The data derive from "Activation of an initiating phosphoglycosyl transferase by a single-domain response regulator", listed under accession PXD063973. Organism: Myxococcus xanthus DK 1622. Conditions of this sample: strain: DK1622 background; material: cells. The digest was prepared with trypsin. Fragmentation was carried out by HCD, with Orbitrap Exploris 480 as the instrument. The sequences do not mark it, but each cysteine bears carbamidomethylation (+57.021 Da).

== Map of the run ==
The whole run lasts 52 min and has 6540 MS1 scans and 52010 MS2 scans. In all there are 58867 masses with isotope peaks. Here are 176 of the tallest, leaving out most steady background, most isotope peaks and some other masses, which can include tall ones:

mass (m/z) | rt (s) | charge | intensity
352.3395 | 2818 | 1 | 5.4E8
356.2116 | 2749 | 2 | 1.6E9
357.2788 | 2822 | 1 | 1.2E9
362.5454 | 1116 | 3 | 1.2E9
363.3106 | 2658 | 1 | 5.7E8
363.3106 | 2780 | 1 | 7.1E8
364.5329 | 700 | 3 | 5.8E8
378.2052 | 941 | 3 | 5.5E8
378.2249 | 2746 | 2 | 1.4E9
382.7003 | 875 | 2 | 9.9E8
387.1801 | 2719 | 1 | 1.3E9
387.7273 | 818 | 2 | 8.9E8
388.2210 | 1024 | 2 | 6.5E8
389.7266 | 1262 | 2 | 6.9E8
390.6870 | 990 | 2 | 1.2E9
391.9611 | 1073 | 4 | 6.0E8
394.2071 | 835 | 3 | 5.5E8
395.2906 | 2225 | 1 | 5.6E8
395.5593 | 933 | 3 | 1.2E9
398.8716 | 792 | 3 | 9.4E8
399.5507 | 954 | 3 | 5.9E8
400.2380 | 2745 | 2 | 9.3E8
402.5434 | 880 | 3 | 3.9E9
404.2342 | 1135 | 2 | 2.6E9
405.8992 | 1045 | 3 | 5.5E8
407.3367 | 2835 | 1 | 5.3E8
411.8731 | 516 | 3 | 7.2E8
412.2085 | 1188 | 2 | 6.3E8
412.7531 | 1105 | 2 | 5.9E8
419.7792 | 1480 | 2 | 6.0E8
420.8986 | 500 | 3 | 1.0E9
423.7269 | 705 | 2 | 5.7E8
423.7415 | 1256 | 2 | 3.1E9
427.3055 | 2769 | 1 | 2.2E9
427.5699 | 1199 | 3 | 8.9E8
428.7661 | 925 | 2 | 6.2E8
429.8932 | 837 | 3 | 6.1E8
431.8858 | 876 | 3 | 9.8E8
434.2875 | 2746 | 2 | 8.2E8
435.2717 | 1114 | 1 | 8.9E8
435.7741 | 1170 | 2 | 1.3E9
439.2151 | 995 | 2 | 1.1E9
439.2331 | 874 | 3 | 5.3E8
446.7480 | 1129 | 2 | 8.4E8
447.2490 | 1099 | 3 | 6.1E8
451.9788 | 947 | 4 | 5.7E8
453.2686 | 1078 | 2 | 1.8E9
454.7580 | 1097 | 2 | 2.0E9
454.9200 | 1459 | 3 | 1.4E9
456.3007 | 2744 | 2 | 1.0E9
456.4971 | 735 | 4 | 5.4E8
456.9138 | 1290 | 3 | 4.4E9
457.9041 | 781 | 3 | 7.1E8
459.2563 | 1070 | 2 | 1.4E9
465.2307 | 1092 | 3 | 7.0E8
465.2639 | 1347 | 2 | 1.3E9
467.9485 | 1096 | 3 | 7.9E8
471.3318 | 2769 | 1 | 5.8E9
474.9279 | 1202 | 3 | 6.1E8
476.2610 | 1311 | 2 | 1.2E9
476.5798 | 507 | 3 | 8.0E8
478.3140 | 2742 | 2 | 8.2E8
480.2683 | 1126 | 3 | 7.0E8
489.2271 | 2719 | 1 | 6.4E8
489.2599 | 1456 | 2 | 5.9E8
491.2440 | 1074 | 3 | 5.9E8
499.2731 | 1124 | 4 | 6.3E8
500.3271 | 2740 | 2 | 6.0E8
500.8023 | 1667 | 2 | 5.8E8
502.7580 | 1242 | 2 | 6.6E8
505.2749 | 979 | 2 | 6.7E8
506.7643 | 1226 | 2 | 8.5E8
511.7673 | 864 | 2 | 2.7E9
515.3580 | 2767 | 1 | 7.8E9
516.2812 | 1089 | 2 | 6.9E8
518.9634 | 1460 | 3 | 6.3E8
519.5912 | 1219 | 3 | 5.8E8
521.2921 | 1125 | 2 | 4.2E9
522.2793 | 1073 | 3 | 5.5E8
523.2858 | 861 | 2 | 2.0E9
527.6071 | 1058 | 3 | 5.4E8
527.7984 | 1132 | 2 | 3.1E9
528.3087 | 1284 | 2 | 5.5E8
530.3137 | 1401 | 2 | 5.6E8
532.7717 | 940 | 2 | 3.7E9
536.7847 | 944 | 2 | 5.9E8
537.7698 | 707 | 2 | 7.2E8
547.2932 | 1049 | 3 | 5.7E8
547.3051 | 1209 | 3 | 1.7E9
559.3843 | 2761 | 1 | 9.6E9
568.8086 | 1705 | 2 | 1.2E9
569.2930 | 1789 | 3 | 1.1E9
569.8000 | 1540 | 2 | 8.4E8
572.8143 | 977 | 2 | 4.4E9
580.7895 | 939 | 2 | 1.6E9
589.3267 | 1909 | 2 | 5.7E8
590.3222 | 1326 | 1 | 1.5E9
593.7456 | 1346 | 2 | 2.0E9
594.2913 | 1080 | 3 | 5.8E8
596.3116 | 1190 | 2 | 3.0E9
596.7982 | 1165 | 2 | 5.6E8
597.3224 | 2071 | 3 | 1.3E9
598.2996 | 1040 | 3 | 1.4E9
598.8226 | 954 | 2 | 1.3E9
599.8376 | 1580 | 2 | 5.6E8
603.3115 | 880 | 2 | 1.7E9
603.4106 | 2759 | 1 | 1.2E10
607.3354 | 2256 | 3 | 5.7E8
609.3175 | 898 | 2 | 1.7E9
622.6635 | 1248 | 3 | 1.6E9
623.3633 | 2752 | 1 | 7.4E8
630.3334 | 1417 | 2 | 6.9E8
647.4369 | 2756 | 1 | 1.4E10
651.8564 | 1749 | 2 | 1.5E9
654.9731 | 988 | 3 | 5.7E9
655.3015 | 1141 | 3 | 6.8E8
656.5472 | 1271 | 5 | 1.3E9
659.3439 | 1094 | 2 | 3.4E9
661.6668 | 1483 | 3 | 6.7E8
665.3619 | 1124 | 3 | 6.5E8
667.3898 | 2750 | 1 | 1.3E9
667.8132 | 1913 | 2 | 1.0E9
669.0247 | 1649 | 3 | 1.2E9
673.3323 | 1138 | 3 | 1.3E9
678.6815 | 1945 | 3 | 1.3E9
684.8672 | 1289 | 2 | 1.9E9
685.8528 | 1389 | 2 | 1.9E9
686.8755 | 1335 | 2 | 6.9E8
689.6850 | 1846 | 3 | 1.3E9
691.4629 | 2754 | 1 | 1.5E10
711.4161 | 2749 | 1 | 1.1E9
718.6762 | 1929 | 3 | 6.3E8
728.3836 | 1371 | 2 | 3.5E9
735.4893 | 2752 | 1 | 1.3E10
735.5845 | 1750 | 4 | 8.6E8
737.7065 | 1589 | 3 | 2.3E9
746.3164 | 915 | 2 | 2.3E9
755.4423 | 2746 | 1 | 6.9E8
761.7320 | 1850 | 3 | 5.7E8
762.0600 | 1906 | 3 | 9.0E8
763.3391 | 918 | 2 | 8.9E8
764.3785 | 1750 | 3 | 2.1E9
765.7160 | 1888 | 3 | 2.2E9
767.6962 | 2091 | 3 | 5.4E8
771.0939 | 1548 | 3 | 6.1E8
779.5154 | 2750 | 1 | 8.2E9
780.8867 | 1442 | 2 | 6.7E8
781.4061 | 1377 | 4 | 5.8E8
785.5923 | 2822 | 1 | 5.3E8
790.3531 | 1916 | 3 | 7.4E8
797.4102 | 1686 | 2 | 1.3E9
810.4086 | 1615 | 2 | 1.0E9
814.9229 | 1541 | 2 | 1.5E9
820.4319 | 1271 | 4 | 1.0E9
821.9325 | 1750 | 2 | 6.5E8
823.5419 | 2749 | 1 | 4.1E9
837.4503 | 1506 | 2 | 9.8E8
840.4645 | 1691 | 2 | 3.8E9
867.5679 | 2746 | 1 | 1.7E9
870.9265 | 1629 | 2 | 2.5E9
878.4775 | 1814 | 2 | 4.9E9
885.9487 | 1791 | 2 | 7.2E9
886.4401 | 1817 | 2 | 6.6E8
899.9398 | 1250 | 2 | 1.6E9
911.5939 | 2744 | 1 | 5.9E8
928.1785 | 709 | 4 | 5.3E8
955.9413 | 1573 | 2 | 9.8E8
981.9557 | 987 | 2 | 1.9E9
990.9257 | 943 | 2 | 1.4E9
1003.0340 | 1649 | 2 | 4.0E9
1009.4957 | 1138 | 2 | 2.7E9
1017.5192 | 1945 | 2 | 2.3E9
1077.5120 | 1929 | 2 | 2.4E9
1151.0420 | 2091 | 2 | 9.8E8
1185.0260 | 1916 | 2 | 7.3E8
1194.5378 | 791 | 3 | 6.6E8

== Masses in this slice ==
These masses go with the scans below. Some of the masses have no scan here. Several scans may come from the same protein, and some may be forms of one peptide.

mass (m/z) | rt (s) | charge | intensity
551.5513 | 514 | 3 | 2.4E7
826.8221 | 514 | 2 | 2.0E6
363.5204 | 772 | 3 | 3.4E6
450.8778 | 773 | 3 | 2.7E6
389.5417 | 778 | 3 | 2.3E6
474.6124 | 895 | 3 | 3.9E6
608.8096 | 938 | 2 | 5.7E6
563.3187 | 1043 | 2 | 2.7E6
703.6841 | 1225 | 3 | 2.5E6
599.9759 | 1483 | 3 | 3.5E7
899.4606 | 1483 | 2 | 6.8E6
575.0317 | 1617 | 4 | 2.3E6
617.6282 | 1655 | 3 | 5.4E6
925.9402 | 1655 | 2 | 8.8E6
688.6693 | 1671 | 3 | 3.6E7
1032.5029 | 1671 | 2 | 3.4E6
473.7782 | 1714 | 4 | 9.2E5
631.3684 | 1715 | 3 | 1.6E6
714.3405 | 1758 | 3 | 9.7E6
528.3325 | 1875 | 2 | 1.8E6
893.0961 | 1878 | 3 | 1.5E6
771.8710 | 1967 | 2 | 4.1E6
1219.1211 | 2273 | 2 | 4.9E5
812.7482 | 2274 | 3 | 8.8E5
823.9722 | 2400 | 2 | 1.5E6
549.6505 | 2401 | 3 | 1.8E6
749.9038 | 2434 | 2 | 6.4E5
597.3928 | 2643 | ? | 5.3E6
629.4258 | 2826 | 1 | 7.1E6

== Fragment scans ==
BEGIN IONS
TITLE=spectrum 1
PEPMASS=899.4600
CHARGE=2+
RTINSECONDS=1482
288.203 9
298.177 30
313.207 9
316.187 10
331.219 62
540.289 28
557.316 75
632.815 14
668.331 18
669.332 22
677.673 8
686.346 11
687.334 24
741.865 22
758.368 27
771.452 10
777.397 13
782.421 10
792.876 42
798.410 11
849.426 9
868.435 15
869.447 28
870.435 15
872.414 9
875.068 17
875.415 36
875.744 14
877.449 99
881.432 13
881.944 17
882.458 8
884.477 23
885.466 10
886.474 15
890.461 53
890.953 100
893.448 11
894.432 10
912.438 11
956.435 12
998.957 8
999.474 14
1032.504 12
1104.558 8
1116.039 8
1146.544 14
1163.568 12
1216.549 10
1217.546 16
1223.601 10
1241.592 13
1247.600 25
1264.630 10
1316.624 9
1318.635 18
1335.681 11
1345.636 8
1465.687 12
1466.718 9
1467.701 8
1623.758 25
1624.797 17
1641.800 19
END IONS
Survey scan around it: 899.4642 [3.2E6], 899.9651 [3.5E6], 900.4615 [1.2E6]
What each peak is: 331.219 -> y2 +RR, 557.316 -> y4 +PE, 686.346 -> y5 +E, 886.474 -> y7 +SL, 1163.568 -> y9 +NY, 1264.630 -> y10 +T, 632.815 -> y10++, 1335.681 -> y11 +A, 668.331 -> y11++, 741.865 -> y12++ +F, 798.410 -> y13++ +L, 316.187 -> b3 +TTL, 912.438 -> b8, 999.474 -> b9 +S, 1241.592 -> b11 +LE, 1467.701 -> b13 +PE, 313.207 -> y2-H2O, 540.289 -> y4-NH3, 669.332 -> y5-NH3, 782.421 -> y6-NH3, 869.447 -> y7-NH3, 1032.504 -> y8-NH3, 1146.544 -> y9-NH3, 1247.600 -> y10-NH3, 1318.635 -> y11-NH3, 1465.687 -> y12-NH3, 298.177 -> b3-H2O, 894.432 -> b8-H2O, 1223.601 -> b11-H2O, 890.461 -> precursor-H2O++, 890.953 -> precursor-NH3++
Assignment: TTLFATNYSLEPERR (99%)
From: AAA+ ATPase domain-containing protein (MXAN_4873, Q1D2U3)

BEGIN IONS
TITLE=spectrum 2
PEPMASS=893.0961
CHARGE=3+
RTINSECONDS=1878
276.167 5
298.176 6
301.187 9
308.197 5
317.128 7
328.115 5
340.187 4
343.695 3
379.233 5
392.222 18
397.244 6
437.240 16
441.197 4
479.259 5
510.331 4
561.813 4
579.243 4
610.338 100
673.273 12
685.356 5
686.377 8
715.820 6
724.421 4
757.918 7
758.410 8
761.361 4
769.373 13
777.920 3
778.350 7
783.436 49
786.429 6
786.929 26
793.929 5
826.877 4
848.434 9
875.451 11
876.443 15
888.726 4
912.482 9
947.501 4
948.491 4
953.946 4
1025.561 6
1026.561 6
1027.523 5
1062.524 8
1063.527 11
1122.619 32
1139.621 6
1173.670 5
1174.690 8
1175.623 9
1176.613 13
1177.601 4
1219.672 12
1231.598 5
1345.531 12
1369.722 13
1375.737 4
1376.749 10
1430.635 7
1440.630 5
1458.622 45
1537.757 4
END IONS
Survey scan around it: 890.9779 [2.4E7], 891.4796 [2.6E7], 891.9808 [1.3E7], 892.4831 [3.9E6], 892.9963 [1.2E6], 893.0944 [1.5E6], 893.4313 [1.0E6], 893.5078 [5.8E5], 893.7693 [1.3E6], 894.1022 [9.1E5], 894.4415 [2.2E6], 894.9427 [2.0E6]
What each peak is: 276.167 -> y2 +TR, 686.377 -> y6, 343.695 -> y6++, 783.436 -> y7 +P, 392.222 -> y7++, 912.482 -> y8 +E, 1025.561 -> y9 +L, 1122.619 -> y10 +P, 561.813 -> y10++, 1219.672 -> y11 +P, 610.338 -> y11++, 1345.531 -> b12, 673.273 -> b12++, 1458.622 -> b13 +L, 778.350 -> b14++ +P, 826.877 -> b15++ +P, 1440.630 -> b13-H2O, 1430.635 -> a13, 308.197 -> LPP internal, 340.187 -> PLE internal, 379.233 -> PPAL internal, 437.240 -> PPLE internal, 1026.561 -> y9 13C
Assignment: MGPVESFSHEEDLPPLEPPALETR (90%)
From: Uncharacterized protein (MXAN_6189, Q1CZ53)

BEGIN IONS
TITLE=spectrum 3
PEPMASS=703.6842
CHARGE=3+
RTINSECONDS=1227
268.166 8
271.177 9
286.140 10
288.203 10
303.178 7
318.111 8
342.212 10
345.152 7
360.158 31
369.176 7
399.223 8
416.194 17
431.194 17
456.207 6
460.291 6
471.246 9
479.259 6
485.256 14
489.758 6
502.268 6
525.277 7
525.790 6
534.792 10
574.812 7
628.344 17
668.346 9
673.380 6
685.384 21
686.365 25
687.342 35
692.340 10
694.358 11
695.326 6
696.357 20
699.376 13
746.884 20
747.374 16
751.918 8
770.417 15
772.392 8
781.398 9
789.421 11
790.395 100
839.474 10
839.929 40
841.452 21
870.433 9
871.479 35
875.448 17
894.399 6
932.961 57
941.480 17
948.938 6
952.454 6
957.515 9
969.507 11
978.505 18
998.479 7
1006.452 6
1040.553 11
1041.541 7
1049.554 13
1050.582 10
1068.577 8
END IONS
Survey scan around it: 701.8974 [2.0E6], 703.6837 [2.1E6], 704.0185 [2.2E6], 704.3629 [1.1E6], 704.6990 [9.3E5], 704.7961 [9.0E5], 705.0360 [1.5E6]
What each peak is: 303.178 -> y2 +QR, 628.344 -> y5 +PVE, 699.376 -> y6 +A, 770.417 -> y7 +A, 841.452 -> y8 +A, 978.505 -> y9 +H, 489.758 -> y9++, 1049.554 -> y10 +A, 525.277 -> y10++, 574.812 -> y11++ +V, 696.357 -> y14++ +GGE, 746.884 -> y15++ +T, 790.395 -> y16++ +S, 839.929 -> y17++ +V, 875.448 -> y18++ +A, 932.961 -> y19++ +D, 998.479 -> y20++ +M, 360.158 -> b3 +LMD, 431.194 -> b4 +A, 687.342 -> y14-H2O++, 781.398 -> y16-H2O++, 268.166 -> APV internal, 286.140 -> DAV internal, 318.111 -> MDA internal
Assignment: LMDAVSTGGEVAHAAAPVEQR (99%)
From: DnaJ domain protein (MXAN_3349, Q1D726)

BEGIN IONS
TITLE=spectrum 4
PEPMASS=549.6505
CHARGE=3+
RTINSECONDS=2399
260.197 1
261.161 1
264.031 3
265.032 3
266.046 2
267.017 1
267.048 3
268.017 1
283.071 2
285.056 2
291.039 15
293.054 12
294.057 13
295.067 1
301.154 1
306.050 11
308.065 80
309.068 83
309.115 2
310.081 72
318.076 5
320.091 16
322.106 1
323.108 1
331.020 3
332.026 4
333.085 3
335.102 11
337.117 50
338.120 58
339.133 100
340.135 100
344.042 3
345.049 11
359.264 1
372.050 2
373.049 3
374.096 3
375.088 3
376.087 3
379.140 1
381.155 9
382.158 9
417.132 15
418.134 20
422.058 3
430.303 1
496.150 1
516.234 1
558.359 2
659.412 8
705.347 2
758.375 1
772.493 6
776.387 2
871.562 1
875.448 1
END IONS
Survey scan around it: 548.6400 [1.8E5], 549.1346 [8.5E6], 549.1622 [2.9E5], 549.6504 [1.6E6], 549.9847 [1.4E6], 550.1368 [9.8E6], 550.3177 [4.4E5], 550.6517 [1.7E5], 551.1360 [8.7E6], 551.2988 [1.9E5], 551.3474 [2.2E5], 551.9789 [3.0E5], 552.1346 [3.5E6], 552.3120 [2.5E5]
What each peak is: 260.197 -> y2 +IK, 359.264 -> y3 +V, 430.303 -> y4 +A, 558.359 -> y5 +Q, 659.412 -> y6 +T, 772.493 -> y7 +L, 871.562 -> y8 +V, 261.161 -> b2 +FL, 705.347 -> b6, 776.387 -> b7 +A, 875.448 -> b8 +V, 758.375 -> b7-H2O
Assignment: FLTDVEAVLTQAVIK (90%)
From: Uncharacterized protein (MXAN_6189, Q1CZ53)

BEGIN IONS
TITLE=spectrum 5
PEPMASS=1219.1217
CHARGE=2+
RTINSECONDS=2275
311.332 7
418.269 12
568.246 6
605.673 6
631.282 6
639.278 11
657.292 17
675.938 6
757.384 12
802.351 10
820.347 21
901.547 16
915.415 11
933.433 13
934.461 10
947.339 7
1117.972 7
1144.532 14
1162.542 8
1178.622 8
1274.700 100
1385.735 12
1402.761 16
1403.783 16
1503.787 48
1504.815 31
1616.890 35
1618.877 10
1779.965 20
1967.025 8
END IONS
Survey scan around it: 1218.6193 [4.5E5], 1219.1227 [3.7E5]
What each peak is: 418.269 -> y4, 901.547 -> y9, 1274.700 -> y12 +PFE, 1402.761 -> y13 +Q, 1503.787 -> y14 +T, 1616.890 -> y15 +L, 1779.965 -> y16 +Y, 657.292 -> b8, 820.347 -> b9 +Y, 933.433 -> b10 +L, 1162.542 -> b12 +TQ, 1385.735 -> y13-NH3, 568.246 -> b7-H2O, 639.278 -> b8-H2O, 802.351 -> b9-H2O, 915.415 -> b10-H2O, 1144.532 -> b12-H2O
Assignment: GLDGGADAYLTQPFEGAELIATVK isolated at M+1 (90%)
From: histidine kinase (MXAN_0229, Q1DFR2)

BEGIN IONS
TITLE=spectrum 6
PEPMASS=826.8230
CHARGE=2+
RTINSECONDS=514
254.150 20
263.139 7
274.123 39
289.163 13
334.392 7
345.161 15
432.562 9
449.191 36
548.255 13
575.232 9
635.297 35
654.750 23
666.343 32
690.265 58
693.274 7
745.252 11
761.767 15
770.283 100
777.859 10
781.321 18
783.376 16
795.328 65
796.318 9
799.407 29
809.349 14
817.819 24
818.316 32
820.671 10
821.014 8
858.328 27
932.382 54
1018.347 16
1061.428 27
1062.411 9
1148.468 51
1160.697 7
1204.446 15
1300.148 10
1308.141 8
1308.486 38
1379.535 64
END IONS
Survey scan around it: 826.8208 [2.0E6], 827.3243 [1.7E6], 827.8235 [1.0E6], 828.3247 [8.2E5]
What each peak is: 289.163 -> y3 +GGR, 449.191 -> y4 +C, 548.255 -> y5 +V, 635.297 -> y6 +S, 795.328 -> y7 +C, 932.382 -> y8 +H, 1061.428 -> y9 +E, 1148.468 -> y10 +S, 1308.486 -> y11 +C, 654.750 -> y11++, 1379.535 -> y12 +A, 690.265 -> y12++, 770.283 -> y13++ +C, 274.123 -> b2 +IC, 345.161 -> b3 +A, 858.328 -> b7, 1018.347 -> b8 +C, 1204.446 -> b10 +SV, 761.767 -> y13-NH3++, 817.819 -> precursor-H2O++, 818.316 -> precursor-NH3++
Assignment: ICACSEHCSVCGGR (99%)
From: AAA+ ATPase domain-containing protein (MXAN_4873, Q1D2U3)

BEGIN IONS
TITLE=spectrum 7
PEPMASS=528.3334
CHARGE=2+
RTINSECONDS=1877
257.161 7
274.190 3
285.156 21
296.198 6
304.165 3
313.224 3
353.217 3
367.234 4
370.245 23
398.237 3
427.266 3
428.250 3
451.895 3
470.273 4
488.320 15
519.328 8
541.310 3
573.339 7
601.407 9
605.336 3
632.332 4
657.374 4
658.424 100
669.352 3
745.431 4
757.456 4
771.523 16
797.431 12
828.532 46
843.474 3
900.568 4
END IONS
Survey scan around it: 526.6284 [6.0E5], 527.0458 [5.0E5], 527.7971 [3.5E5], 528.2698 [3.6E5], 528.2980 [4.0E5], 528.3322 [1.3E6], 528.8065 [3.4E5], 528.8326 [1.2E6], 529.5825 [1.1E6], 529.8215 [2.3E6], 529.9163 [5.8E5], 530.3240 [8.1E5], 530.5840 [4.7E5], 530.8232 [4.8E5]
What each peak is: 274.190 -> y2 +VR, 488.320 -> y4 +TL, 601.407 -> y5 +L, 658.424 -> y6 +G, 771.523 -> y7 +I, 828.532 -> y8 +G, 285.156 -> b4, 398.237 -> b5 +I, 257.161 -> y2-NH3, 370.245 -> y3-NH3, 519.328 -> precursor-H2O++
Assignment: GGLGIGLTLVR (99%)
From: histidine kinase (MXAN_0229, Q1DFR2)

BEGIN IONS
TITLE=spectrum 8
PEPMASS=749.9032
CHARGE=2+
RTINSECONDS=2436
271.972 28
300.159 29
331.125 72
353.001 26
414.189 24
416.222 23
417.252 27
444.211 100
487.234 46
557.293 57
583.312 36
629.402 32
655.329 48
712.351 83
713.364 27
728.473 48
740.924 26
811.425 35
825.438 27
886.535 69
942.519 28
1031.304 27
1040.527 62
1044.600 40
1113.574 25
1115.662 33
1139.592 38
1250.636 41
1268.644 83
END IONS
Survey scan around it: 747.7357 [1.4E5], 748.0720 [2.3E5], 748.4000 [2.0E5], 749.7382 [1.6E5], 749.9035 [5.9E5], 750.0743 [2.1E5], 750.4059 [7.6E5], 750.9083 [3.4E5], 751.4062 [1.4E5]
What each peak is: 942.519 -> y9, 331.125 -> b4, 444.211 -> b5 +I, 557.293 -> b6 +I, 1040.527 -> b11, 1139.592 -> b12 +V, 1268.644 -> b13 +E, 1250.636 -> b13-H2O, 655.329 -> PLSEVE internal
Assignment: SGGEIIGPLSEVEVL (90%)
From: AAA+ ATPase domain-containing protein (MXAN_4873, Q1D2U3)

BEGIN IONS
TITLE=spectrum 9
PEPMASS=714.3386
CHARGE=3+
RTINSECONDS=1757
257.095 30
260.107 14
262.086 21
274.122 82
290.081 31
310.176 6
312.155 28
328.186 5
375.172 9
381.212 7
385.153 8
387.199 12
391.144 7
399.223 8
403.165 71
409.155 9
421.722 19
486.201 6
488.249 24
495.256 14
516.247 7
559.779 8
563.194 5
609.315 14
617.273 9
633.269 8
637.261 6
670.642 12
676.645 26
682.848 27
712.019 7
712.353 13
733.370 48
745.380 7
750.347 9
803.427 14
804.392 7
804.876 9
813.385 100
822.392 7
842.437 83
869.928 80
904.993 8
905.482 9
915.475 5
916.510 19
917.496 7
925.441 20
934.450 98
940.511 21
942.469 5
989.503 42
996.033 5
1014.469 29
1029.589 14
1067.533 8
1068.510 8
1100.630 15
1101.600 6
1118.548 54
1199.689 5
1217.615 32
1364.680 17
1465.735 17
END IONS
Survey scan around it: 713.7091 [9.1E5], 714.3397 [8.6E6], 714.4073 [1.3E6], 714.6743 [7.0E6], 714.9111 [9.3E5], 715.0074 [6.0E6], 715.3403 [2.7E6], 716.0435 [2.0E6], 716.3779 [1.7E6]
What each peak is: 387.199 -> y3 +PDR, 488.249 -> y4 +T, 745.380 -> y6 +KE, 842.437 -> y7 +P, 421.722 -> y7++, 989.503 -> y8 +F, 495.256 -> y8++, 1118.548 -> y9 +E, 559.779 -> y9++, 1217.615 -> y10 +V, 609.315 -> y10++, 1364.680 -> y11 +F, 682.848 -> y11++, 1465.735 -> y12 +T, 733.370 -> y12++, 813.385 -> y13++ +C, 869.928 -> y14++ +L, 934.450 -> y15++ +E, 1014.469 -> y16++ +C, 676.645 -> y16+++, 274.122 -> b2 +LC, 403.165 -> b3 +E, 516.247 -> b4 +L, 804.876 -> y13-NH3++, 925.441 -> y15-H2O++, 385.153 -> b3-H2O, 375.172 -> a3, 262.086 -> CT internal, 290.081 -> CE internal, 391.144 -> CTF-H2O internal, 409.155 -> CTF internal, 563.194 -> CELC internal
Assignment: LCELCTFVEFPKETPDR (99%)
From: AAA+ ATPase domain-containing protein (MXAN_4873, Q1D2U3)

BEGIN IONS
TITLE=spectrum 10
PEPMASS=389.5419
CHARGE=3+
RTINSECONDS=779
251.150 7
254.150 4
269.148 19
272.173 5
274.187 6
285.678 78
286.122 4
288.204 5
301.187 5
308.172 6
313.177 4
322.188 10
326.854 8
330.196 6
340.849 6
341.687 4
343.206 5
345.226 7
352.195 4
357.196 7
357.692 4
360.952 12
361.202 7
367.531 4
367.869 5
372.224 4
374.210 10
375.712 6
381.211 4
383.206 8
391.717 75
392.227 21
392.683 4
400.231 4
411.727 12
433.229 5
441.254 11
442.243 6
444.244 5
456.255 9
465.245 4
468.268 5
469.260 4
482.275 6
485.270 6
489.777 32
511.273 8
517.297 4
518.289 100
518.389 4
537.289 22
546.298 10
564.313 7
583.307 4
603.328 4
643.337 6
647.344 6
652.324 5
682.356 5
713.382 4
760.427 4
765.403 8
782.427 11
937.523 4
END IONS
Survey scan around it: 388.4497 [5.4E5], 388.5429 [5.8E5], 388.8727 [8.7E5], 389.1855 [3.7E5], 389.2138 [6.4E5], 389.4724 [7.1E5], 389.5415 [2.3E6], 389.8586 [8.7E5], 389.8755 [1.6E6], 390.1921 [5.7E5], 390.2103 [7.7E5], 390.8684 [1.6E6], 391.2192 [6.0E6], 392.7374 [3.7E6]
What each peak is: 343.206 -> y3 +PAR, 285.678 -> y5++ +AR, 782.427 -> y7 +PD, 391.717 -> y7++, 441.254 -> y8++ +V, 489.777 -> y9++ +P, 326.854 -> y9+++, 518.289 -> y10++ +G, 286.122 -> b3 +MGP, 765.403 -> y7-NH3, 383.206 -> y7-NH3++, 254.150 -> GPV internal
Assignment: MGPVPDARPAR (99%)
From: Uncharacterized protein (MXAN_6189, Q1CZ53)

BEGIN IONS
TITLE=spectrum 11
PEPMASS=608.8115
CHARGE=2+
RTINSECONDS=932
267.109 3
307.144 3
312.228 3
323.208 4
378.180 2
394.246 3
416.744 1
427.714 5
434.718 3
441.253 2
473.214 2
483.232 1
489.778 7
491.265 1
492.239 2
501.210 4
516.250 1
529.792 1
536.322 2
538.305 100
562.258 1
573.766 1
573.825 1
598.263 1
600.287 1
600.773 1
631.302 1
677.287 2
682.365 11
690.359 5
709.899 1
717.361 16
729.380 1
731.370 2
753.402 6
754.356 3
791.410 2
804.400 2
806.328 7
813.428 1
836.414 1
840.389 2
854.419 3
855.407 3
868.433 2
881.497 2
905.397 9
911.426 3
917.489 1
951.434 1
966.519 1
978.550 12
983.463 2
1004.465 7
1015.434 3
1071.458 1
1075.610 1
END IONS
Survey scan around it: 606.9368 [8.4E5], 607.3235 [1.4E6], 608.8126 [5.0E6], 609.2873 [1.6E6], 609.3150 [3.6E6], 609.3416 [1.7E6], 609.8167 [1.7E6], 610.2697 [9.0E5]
What each peak is: 562.258 -> y5, 677.287 -> y6 +D, 806.328 -> y7 +E, 905.397 -> y8 +V, 1004.465 -> y9 +V, 312.228 -> b3 +VLV
Assignment: VLVVEDNSDAR (90%)
From: histidine kinase (MXAN_0229, Q1DFR2)

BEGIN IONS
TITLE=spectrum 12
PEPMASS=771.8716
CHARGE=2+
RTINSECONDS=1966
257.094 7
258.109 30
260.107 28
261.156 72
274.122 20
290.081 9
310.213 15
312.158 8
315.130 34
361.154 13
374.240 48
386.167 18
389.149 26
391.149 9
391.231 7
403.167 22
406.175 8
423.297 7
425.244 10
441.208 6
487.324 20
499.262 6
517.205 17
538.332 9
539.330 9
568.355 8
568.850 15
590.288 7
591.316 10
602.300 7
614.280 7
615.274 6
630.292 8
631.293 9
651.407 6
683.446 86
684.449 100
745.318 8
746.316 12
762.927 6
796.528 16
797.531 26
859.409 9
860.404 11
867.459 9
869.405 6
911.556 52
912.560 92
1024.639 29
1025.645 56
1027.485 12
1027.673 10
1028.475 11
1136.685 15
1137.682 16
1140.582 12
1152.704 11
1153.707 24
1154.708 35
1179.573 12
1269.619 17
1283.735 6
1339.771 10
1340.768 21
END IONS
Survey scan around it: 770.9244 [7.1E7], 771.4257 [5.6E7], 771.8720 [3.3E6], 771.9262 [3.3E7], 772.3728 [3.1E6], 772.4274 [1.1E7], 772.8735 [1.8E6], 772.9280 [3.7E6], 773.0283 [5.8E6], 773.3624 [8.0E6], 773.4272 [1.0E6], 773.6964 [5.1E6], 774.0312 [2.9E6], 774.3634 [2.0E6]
Compared with scan 9, the neutral mass is about 598.27 Da lighter. The peaks in common include that scan's b2 and b3. Shifted by that mass: that scan's y8 to 391.231 (y3 here), y12 to 867.459 (y7 here).
What each peak is: 391.231 -> y3 +FPK, 867.459 -> y7, 1027.485 -> y8 +C, 1140.582 -> y9 +L, 1269.619 -> y10 +E, 274.122 -> b2 +LC, 403.167 -> b3 +E
Assignment: LCELCTFVEFPK (90%)
From: AAA+ ATPase domain-containing protein (MXAN_4873, Q1D2U3)
Likely also present: MAGEQIDIPVIIGGK (2+), giving 260.107 -> b3, 261.156 -> y3, 374.240 -> y4, 389.149 -> b4, 487.324 -> y5, 517.205 -> b5, 630.292 -> b6, 683.446 -> y7, 745.318 -> b7, 796.528 -> y8, 911.556 -> y9, 1024.639 -> y10, 1152.704 -> y11

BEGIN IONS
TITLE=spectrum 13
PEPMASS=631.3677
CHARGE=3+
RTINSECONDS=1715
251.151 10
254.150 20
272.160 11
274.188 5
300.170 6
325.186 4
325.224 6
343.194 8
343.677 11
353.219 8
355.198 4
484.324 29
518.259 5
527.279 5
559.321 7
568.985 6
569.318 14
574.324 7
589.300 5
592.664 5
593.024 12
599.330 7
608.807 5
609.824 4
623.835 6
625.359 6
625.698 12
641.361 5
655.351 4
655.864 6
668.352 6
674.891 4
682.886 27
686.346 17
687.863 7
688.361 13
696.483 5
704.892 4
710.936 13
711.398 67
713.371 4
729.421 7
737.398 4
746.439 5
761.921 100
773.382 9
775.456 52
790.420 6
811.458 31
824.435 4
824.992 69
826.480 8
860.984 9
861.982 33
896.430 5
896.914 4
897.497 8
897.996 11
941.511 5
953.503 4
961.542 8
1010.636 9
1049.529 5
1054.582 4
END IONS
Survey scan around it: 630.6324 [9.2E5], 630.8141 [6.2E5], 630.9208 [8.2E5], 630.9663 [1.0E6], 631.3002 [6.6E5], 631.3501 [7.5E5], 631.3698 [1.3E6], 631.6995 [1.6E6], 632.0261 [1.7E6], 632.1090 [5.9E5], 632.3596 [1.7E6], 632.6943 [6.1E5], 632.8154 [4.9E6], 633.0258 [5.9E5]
What each peak is: 484.324 -> y4, 696.483 -> y6 +LV, 710.936 -> y13++, 775.456 -> y14++ +E, 824.992 -> y15++ +V, 593.024 -> y16+++ +K, 343.194 -> b3 +DKV, 655.351 -> b12++, 704.892 -> b13++ +V, 325.186 -> b3-H2O, 625.359 -> precursor-H2O+++, 625.698 -> precursor-NH3+++
Assignment: DKVELRPGSVDLVPVLR (90%)
From: histidine kinase (MXAN_0229, Q1DFR2)

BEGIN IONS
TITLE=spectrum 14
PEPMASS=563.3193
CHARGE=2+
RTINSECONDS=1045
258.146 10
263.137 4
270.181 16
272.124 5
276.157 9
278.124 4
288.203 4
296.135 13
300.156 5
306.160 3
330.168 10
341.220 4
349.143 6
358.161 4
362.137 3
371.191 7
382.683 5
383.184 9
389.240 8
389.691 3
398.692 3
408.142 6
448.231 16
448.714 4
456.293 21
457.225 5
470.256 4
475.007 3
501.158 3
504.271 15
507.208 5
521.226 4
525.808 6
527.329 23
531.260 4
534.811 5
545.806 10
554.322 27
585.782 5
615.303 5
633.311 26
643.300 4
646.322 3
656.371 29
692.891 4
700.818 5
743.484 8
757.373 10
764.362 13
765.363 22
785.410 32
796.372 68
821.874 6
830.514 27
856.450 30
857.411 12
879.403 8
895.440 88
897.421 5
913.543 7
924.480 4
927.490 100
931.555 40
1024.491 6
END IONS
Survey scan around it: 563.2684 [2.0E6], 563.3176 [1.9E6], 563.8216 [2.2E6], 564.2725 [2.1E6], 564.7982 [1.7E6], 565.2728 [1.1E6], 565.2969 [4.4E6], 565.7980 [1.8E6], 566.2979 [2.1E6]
What each peak is: 288.203 -> y2 +LR, 456.293 -> y4 +PA, 527.329 -> y5 +A, 656.371 -> y6 +E, 785.410 -> y7 +E, 856.450 -> y8 +A, 927.490 -> y9 +A, 270.181 -> b3 +VVA, 341.220 -> b4 +A, 470.256 -> b5 +E, 272.124 -> AAE internal, 371.191 -> VAAE internal
Assignment: VVAAEEAPALR (99%)
From: Uncharacterized protein (MXAN_6189, Q1CZ53)
Likely also present: TEVYEDLEK (2+), giving 276.157 -> y2, 330.168 -> b3, 389.240 -> y3, 633.311 -> y5, 796.372 -> y6, 895.440 -> y7

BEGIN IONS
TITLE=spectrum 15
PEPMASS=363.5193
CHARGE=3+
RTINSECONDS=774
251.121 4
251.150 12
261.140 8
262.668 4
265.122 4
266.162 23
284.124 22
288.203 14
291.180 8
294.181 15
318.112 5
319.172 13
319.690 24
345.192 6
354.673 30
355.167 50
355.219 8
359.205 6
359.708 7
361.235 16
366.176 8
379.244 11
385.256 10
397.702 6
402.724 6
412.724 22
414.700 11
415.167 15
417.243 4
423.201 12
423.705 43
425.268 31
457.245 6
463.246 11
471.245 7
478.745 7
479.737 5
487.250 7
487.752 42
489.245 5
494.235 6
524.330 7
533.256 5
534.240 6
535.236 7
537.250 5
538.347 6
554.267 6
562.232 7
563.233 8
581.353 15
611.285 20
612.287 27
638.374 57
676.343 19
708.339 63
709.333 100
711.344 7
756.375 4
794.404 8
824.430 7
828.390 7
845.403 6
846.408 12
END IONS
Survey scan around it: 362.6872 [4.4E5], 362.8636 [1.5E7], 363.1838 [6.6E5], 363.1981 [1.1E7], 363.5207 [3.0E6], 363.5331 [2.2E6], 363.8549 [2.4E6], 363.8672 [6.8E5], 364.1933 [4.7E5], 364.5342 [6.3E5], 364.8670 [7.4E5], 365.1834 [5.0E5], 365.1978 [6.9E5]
What each peak is: 288.203 -> y2 +LR, 524.330 -> y4 +VH, 262.668 -> y4++, 581.353 -> y5 +G, 291.180 -> y5++, 638.374 -> y6 +G, 319.690 -> y6++, 824.430 -> y8 +DA, 412.724 -> y8++, 463.246 -> y9++ +T, 265.122 -> b2 +YT
Assignment: YTDAGGVHLR (99%)
From: histidine kinase (MXAN_0229, Q1DFR2)
Likely also present: IKHPGEMFK (3+), giving 294.181 -> y2, 379.244 -> b3, 554.267 -> y4, 611.285 -> y5, 708.339 -> y6, 845.403 -> y7

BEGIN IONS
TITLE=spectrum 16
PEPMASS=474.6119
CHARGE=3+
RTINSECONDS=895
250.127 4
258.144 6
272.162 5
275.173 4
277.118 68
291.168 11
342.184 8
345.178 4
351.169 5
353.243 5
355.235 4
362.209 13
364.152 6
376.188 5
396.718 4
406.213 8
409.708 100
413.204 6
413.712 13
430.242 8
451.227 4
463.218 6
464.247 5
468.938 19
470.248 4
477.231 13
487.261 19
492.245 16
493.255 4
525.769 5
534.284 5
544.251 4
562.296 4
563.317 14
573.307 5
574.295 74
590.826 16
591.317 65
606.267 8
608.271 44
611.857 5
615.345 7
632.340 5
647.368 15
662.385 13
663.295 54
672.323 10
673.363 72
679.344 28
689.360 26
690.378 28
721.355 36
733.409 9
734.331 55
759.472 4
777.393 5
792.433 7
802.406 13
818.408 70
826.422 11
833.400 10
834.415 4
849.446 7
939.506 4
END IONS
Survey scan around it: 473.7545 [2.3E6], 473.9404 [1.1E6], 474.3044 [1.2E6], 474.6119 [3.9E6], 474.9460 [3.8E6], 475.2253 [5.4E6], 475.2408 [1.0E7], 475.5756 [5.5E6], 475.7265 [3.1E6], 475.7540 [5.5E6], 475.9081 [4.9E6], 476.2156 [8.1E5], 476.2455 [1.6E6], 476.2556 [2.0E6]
What each peak is: 632.340 -> y6, 689.360 -> y7 +G, 345.178 -> y7++, 826.422 -> y8 +H, 413.712 -> y8++, 939.506 -> y9 +L, 470.248 -> y9++, 534.284 -> y10++ +Q, 590.826 -> y11++ +I, 647.368 -> y12++ +L, 672.323 -> y7-NH3, 525.769 -> y10-NH3++, 615.345 -> b12-H2O++, 468.938 -> precursor-NH3+++
Assignment: KLIQLHGGEVTAR (90%)
From: histidine kinase (MXAN_0229, Q1DFR2)
Likely also present: KTDFVVAGEDAGSK (3+), giving 291.168 -> y3, 477.231 -> y5, 492.245 -> b4, 591.317 -> b5, 663.295 -> y7, 690.378 -> b6, 734.331 -> y8, 833.400 -> y9

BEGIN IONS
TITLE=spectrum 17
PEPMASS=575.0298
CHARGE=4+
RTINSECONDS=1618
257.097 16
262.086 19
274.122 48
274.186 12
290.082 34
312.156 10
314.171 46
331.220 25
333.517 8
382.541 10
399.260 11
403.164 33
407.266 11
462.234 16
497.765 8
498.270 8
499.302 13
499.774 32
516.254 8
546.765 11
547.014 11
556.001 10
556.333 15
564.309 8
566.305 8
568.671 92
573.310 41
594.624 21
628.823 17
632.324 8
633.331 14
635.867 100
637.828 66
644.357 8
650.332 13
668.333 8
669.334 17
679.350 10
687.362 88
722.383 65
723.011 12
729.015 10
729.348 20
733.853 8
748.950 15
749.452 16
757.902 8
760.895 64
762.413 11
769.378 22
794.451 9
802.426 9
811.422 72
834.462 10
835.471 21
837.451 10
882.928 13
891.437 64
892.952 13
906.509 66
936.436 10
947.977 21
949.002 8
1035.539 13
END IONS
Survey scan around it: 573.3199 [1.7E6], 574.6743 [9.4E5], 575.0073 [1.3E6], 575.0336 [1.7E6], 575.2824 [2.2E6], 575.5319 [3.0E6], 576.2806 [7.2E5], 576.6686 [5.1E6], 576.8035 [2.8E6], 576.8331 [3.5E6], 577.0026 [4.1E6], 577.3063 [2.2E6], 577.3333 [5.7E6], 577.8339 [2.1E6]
Relative to scan 9, this peptide measures about 156.10 Da heavier. Recurring here: that scan's b2, b3 and b4. Shifted by that mass, divided by the ion's charge: that scan's y7++ to 499.774 (y8++ here), y8++ to 573.310 (y9++ here), y9++ to 637.828 (y10++ here), y10++ to 687.362 (y11++ here), y11++ to 760.895 (y12++ here).
What each peak is: 331.220 -> y2 +RR, 499.774 -> y8++, 333.517 -> y8+++, 573.310 -> y9++ +F, 382.541 -> y9+++, 637.828 -> y10++ +E, 687.362 -> y11++ +V, 760.895 -> y12++ +F, 811.422 -> y13++ +T, 891.437 -> y14++ +C, 594.624 -> y14+++, 947.977 -> y15++ +L, 632.324 -> y15+++, 546.765 -> y17++++ +CE, 274.122 -> b2 +LC, 403.164 -> b3 +E, 516.254 -> b4 +L, 564.309 -> y9-H2O++, 628.823 -> y10-H2O++, 802.426 -> y13-H2O++, 882.928 -> y14-NH3++, 262.086 -> CT internal, 290.082 -> CE internal, 547.014 -> y17++++ 13C
Assignment: LCELCTFVEFPKETPDRR (99%)
From: AAA+ ATPase domain-containing protein (MXAN_4873, Q1D2U3)
Likely also present: IEAIFITEGR (2+), giving 314.171 -> b3, 462.234 -> y4, 722.383 -> y6, 835.471 -> y7, 906.509 -> y8

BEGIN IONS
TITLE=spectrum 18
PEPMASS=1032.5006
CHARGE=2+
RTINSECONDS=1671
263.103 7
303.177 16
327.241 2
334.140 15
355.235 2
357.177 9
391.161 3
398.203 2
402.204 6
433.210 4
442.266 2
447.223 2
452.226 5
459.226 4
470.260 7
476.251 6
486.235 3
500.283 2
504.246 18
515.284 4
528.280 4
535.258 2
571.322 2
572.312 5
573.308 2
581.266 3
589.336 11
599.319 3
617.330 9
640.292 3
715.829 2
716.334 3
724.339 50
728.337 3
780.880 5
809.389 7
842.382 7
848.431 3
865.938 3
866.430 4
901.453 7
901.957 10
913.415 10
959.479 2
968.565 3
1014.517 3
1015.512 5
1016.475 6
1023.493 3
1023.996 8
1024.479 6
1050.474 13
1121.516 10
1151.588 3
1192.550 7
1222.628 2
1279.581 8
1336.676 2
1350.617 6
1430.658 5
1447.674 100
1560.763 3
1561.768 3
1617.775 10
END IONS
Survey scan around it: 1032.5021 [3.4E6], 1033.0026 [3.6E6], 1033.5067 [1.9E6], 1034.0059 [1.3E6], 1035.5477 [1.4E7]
What each peak is: 452.226 -> y3 +NYR, 581.266 -> y4 +E, 728.337 -> y5 +F, 842.382 -> y6 +N, 913.415 -> y7 +A, 1050.474 -> y8 +H, 1121.516 -> y9 +A, 1192.550 -> y10 +A, 1279.581 -> y11 +S, 640.292 -> y11++, 1350.617 -> y12 +A, 1447.674 -> y13 +P, 724.339 -> y13++, 1560.763 -> y14 +L, 780.880 -> y14++, 1617.775 -> y15 +G, 809.389 -> y15++, 865.938 -> y16++ +L, 901.453 -> y17++ +A, 263.103 -> b2 +FD, 334.140 -> b3 +A, 447.223 -> b4 +L, 504.246 -> b5 +G, 617.330 -> b6 +L, 1014.517 -> b11, 1151.588 -> b12 +H, 1222.628 -> b13 +A, 1336.676 -> b14 +N, 1430.658 -> y13-NH3, 715.829 -> y13-NH3++, 486.235 -> b5-H2O, 599.319 -> b6-H2O, 476.251 -> a5, 589.336 -> a6, 1023.493 -> precursor-H2O++, 1023.996 -> precursor-NH3++, 355.235 -> ALGL internal, 357.177 -> DALG internal, 391.161 -> NFE internal, 398.203 -> PASAA internal, 716.334 -> y13-NH3++ 13C, 901.957 -> y17++ 13C, 1561.768 -> y14 13C
Assignment: FDALGLPASAAHANFENYR (99%)
From: AAA+ ATPase domain-containing protein (MXAN_4873, Q1D2U3)

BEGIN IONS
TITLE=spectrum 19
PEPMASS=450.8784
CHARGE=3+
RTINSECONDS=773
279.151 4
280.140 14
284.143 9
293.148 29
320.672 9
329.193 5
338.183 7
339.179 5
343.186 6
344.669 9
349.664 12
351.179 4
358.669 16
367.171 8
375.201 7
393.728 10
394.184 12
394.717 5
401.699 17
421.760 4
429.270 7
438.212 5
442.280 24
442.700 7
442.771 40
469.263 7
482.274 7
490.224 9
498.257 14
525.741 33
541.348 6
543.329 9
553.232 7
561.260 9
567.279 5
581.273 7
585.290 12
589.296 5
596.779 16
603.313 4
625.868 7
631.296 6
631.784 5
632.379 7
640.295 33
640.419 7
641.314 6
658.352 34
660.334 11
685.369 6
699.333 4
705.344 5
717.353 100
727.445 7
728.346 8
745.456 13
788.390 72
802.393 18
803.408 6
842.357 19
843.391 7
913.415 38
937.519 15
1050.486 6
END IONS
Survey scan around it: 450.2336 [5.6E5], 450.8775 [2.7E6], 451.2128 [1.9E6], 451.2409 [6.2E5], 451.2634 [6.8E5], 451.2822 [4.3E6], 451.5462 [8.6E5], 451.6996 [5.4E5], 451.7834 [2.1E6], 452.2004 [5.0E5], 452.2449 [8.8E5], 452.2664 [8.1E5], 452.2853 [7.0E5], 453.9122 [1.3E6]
Compared with scan 18, this peptide measures about 713.37 Da lighter. Shared peaks include that scan's y4, y5, y7, y8 and y11++. Shifted by that mass: that scan's b12 to 438.212 (b5 here).
What each peak is: 338.183 -> y2 +YR, 581.273 -> y4 +EN, 728.346 -> y5 +F, 913.415 -> y7 +AN, 1050.486 -> y8 +H, 525.741 -> y8++, 561.260 -> y9++ +A, 596.779 -> y10++ +A, 640.295 -> y11++ +S, 438.212 -> b5, 631.296 -> y11-H2O++, 631.784 -> y11-NH3++
Assignment: ASAAHANFENYR (99%)
From: AAA+ ATPase domain-containing protein (MXAN_4873, Q1D2U3)

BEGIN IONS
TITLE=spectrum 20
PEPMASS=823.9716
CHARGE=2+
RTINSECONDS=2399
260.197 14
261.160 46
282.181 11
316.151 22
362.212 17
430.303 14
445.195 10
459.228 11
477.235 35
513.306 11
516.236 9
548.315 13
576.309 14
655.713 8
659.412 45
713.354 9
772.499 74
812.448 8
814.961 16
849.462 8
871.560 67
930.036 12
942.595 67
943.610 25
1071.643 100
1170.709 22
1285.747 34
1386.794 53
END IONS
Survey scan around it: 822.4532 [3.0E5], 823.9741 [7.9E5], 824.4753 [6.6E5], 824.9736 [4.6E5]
The same neutral mass as scan 4, at another charge and at about the same time. Shared peaks include scan 4's b2, y2, y4, y6, y7 and y8.
What each peak is: 260.197 -> y2 +IK, 430.303 -> y4 +AV, 659.412 -> y6 +TQ, 772.499 -> y7 +L, 871.560 -> y8 +V, 942.595 -> y9 +A, 1071.643 -> y10 +E, 1170.709 -> y11 +V, 1285.747 -> y12 +D, 1386.794 -> y13 +T, 261.160 -> b2 +FL, 362.212 -> b3 +T, 477.235 -> b4 +D, 576.309 -> b5 +V, 459.228 -> b4-H2O, 814.961 -> precursor-H2O++, 316.151 -> TDV internal, 445.195 -> TDVE internal
Assignment: FLTDVEAVLTQAVIK (99%)
From: Uncharacterized protein (MXAN_6189, Q1CZ53)

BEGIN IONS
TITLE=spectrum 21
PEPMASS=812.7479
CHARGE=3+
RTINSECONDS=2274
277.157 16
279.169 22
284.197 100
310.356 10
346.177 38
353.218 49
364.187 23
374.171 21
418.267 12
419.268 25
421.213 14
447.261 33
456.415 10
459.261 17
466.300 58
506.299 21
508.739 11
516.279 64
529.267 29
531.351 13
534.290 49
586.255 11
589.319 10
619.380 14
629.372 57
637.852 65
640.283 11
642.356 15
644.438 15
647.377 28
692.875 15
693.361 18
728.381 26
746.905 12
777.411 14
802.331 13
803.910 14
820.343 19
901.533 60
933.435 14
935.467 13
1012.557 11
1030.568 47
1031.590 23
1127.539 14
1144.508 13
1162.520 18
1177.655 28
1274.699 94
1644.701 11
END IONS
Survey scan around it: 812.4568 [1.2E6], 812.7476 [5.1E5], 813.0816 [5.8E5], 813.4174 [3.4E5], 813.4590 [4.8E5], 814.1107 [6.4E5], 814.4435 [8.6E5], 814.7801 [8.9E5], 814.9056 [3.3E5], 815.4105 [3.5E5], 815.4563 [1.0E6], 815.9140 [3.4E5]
What each peak is: 418.267 -> y4, 531.351 -> y5 +I, 644.438 -> y6 +L, 901.533 -> y9 +GAE, 1030.568 -> y10 +E, 1177.655 -> y11 +F, 589.319 -> y11++, 1274.699 -> y12 +P, 637.852 -> y12++, 586.255 -> b7, 820.343 -> b9 +AY, 933.435 -> b10 +L, 1162.520 -> b12 +TQ, 1012.557 -> y10-H2O, 692.875 -> y13-H2O++, 693.361 -> y13-NH3++, 802.331 -> b9-H2O, 1144.508 -> b12-H2O, 374.171 -> PFE internal
Assignment: GLDGGADAYLTQPFEGAELIATVK (90%)
From: histidine kinase (MXAN_0229, Q1DFR2)

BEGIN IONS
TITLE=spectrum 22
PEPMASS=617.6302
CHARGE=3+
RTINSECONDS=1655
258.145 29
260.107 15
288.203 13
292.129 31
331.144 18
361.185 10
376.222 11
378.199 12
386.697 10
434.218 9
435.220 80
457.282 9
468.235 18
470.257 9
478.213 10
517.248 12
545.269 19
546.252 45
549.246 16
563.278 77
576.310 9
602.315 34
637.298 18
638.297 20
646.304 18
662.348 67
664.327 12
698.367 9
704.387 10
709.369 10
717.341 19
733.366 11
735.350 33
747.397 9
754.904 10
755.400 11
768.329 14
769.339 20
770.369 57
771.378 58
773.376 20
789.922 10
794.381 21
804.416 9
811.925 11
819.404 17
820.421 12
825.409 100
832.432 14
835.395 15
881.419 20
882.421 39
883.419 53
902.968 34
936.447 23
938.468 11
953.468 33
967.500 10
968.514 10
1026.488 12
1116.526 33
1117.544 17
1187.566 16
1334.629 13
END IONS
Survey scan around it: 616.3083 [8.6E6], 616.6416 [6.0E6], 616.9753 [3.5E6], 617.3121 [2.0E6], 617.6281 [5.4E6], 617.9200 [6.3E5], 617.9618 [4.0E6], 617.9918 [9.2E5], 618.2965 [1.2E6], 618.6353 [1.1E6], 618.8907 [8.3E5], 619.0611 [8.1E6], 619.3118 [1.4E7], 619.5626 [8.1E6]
What each peak is: 378.199 -> y4, 435.220 -> y5 +G, 563.278 -> y6 +Q, 662.348 -> y7 +V, 825.409 -> y8 +Y, 953.468 -> y9 +Q, 1116.526 -> y10 +Y, 1187.566 -> y11 +A, 1334.629 -> y12 +F, 882.421 -> y16++, 258.145 -> b3 +SVA, 517.248 -> b5 +MQ, 735.350 -> b7 +FA, 545.269 -> y6-H2O, 546.252 -> y6-NH3, 936.447 -> y9-NH3, 468.235 -> y9-H2O++, 646.304 -> b6-H2O, 717.341 -> b7-H2O, 260.107 -> MQ internal, 292.129 -> YQ internal, 331.144 -> AMQ internal, 478.213 -> AMQF internal
Assignment: SVAMQFAYQYVQGGSSK (99%)
From: AAA+ ATPase domain-containing protein (MXAN_4873, Q1D2U3)

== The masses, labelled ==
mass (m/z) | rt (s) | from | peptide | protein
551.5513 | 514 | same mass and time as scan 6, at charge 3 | ICACSEHCSVCGGR | AAA+ ATPase domain-containing protein (Q1D2U3)
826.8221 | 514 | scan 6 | ICACSEHCSVCGGR | AAA+ ATPase domain-containing protein (Q1D2U3)
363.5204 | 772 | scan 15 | YTDAGGVHLR | histidine kinase (Q1DFR2)
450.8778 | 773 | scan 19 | ASAAHANFENYR | AAA+ ATPase domain-containing protein (Q1D2U3)
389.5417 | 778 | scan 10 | MGPVPDARPAR | Uncharacterized protein (Q1CZ53)
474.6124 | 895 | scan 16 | KLIQLHGGEVTAR | histidine kinase (Q1DFR2)
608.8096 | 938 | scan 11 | VLVVEDNSDAR | histidine kinase (Q1DFR2)
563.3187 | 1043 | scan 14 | VVAAEEAPALR | Uncharacterized protein (Q1CZ53)
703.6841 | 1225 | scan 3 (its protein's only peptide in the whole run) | LMDAVSTGGEVAHAAAPVEQR | DnaJ domain protein (Q1D726) (rests on one peptide)
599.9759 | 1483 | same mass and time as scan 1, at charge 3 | TTLFATNYSLEPERR | AAA+ ATPase domain-containing protein (Q1D2U3)
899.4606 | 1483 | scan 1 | TTLFATNYSLEPERR | AAA+ ATPase domain-containing protein (Q1D2U3)
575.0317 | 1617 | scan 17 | LCELCTFVEFPKETPDRR | AAA+ ATPase domain-containing protein (Q1D2U3)
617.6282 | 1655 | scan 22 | SVAMQFAYQYVQGGSSK | AAA+ ATPase domain-containing protein (Q1D2U3)
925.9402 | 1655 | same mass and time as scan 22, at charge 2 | SVAMQFAYQYVQGGSSK | AAA+ ATPase domain-containing protein (Q1D2U3)
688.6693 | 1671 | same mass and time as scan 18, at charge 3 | FDALGLPASAAHANFENYR | AAA+ ATPase domain-containing protein (Q1D2U3)
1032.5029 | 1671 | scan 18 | FDALGLPASAAHANFENYR | AAA+ ATPase domain-containing protein (Q1D2U3)
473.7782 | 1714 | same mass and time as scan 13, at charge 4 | DKVELRPGSVDLVPVLR | histidine kinase (Q1DFR2)
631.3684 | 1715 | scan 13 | DKVELRPGSVDLVPVLR | histidine kinase (Q1DFR2)
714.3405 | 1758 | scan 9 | LCELCTFVEFPKETPDR | AAA+ ATPase domain-containing protein (Q1D2U3)
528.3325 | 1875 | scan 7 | GGLGIGLTLVR | histidine kinase (Q1DFR2)
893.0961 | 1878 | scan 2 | MGPVESFSHEEDLPPLEPPALETR | Uncharacterized protein (Q1CZ53)
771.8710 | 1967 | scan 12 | LCELCTFVEFPK | AAA+ ATPase domain-containing protein (Q1D2U3)
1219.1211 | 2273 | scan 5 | GLDGGADAYLTQPFEGAELIATVK isolated at M+1 | histidine kinase (Q1DFR2)
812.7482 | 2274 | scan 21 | GLDGGADAYLTQPFEGAELIATVK | histidine kinase (Q1DFR2)
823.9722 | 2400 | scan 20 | FLTDVEAVLTQAVIK | Uncharacterized protein (Q1CZ53)
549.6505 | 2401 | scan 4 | FLTDVEAVLTQAVIK | Uncharacterized protein (Q1CZ53)
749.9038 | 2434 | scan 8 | SGGEIIGPLSEVEVL | AAA+ ATPase domain-containing protein (Q1D2U3)
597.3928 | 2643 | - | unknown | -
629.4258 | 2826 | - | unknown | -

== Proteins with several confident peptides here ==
- Scans 1, 6, 8, 9, 12, 17, 18, 19 and 22: 9 peptides of AAA+ ATPase domain-containing protein (MXAN_4873, Q1D2U3). These scans cover residues 36-49, 87-105, 116-132, 184-198, 229-243 and 281-298 of its 320 residues.
- Scans 2, 4, 10, 14 and 20: 4 peptides of Uncharacterized protein (MXAN_6189, Q1CZ53). These scans cover residues 72-106, 183-193 and 298-312 of its 362 residues.
- Scans 5, 7, 11, 13, 15, 16 and 21: 6 peptides of histidine kinase (MXAN_0229, Q1DFR2). These scans cover residues 99-122, 213-229, 278-287, 334-357 and 395-405 of its 508 residues.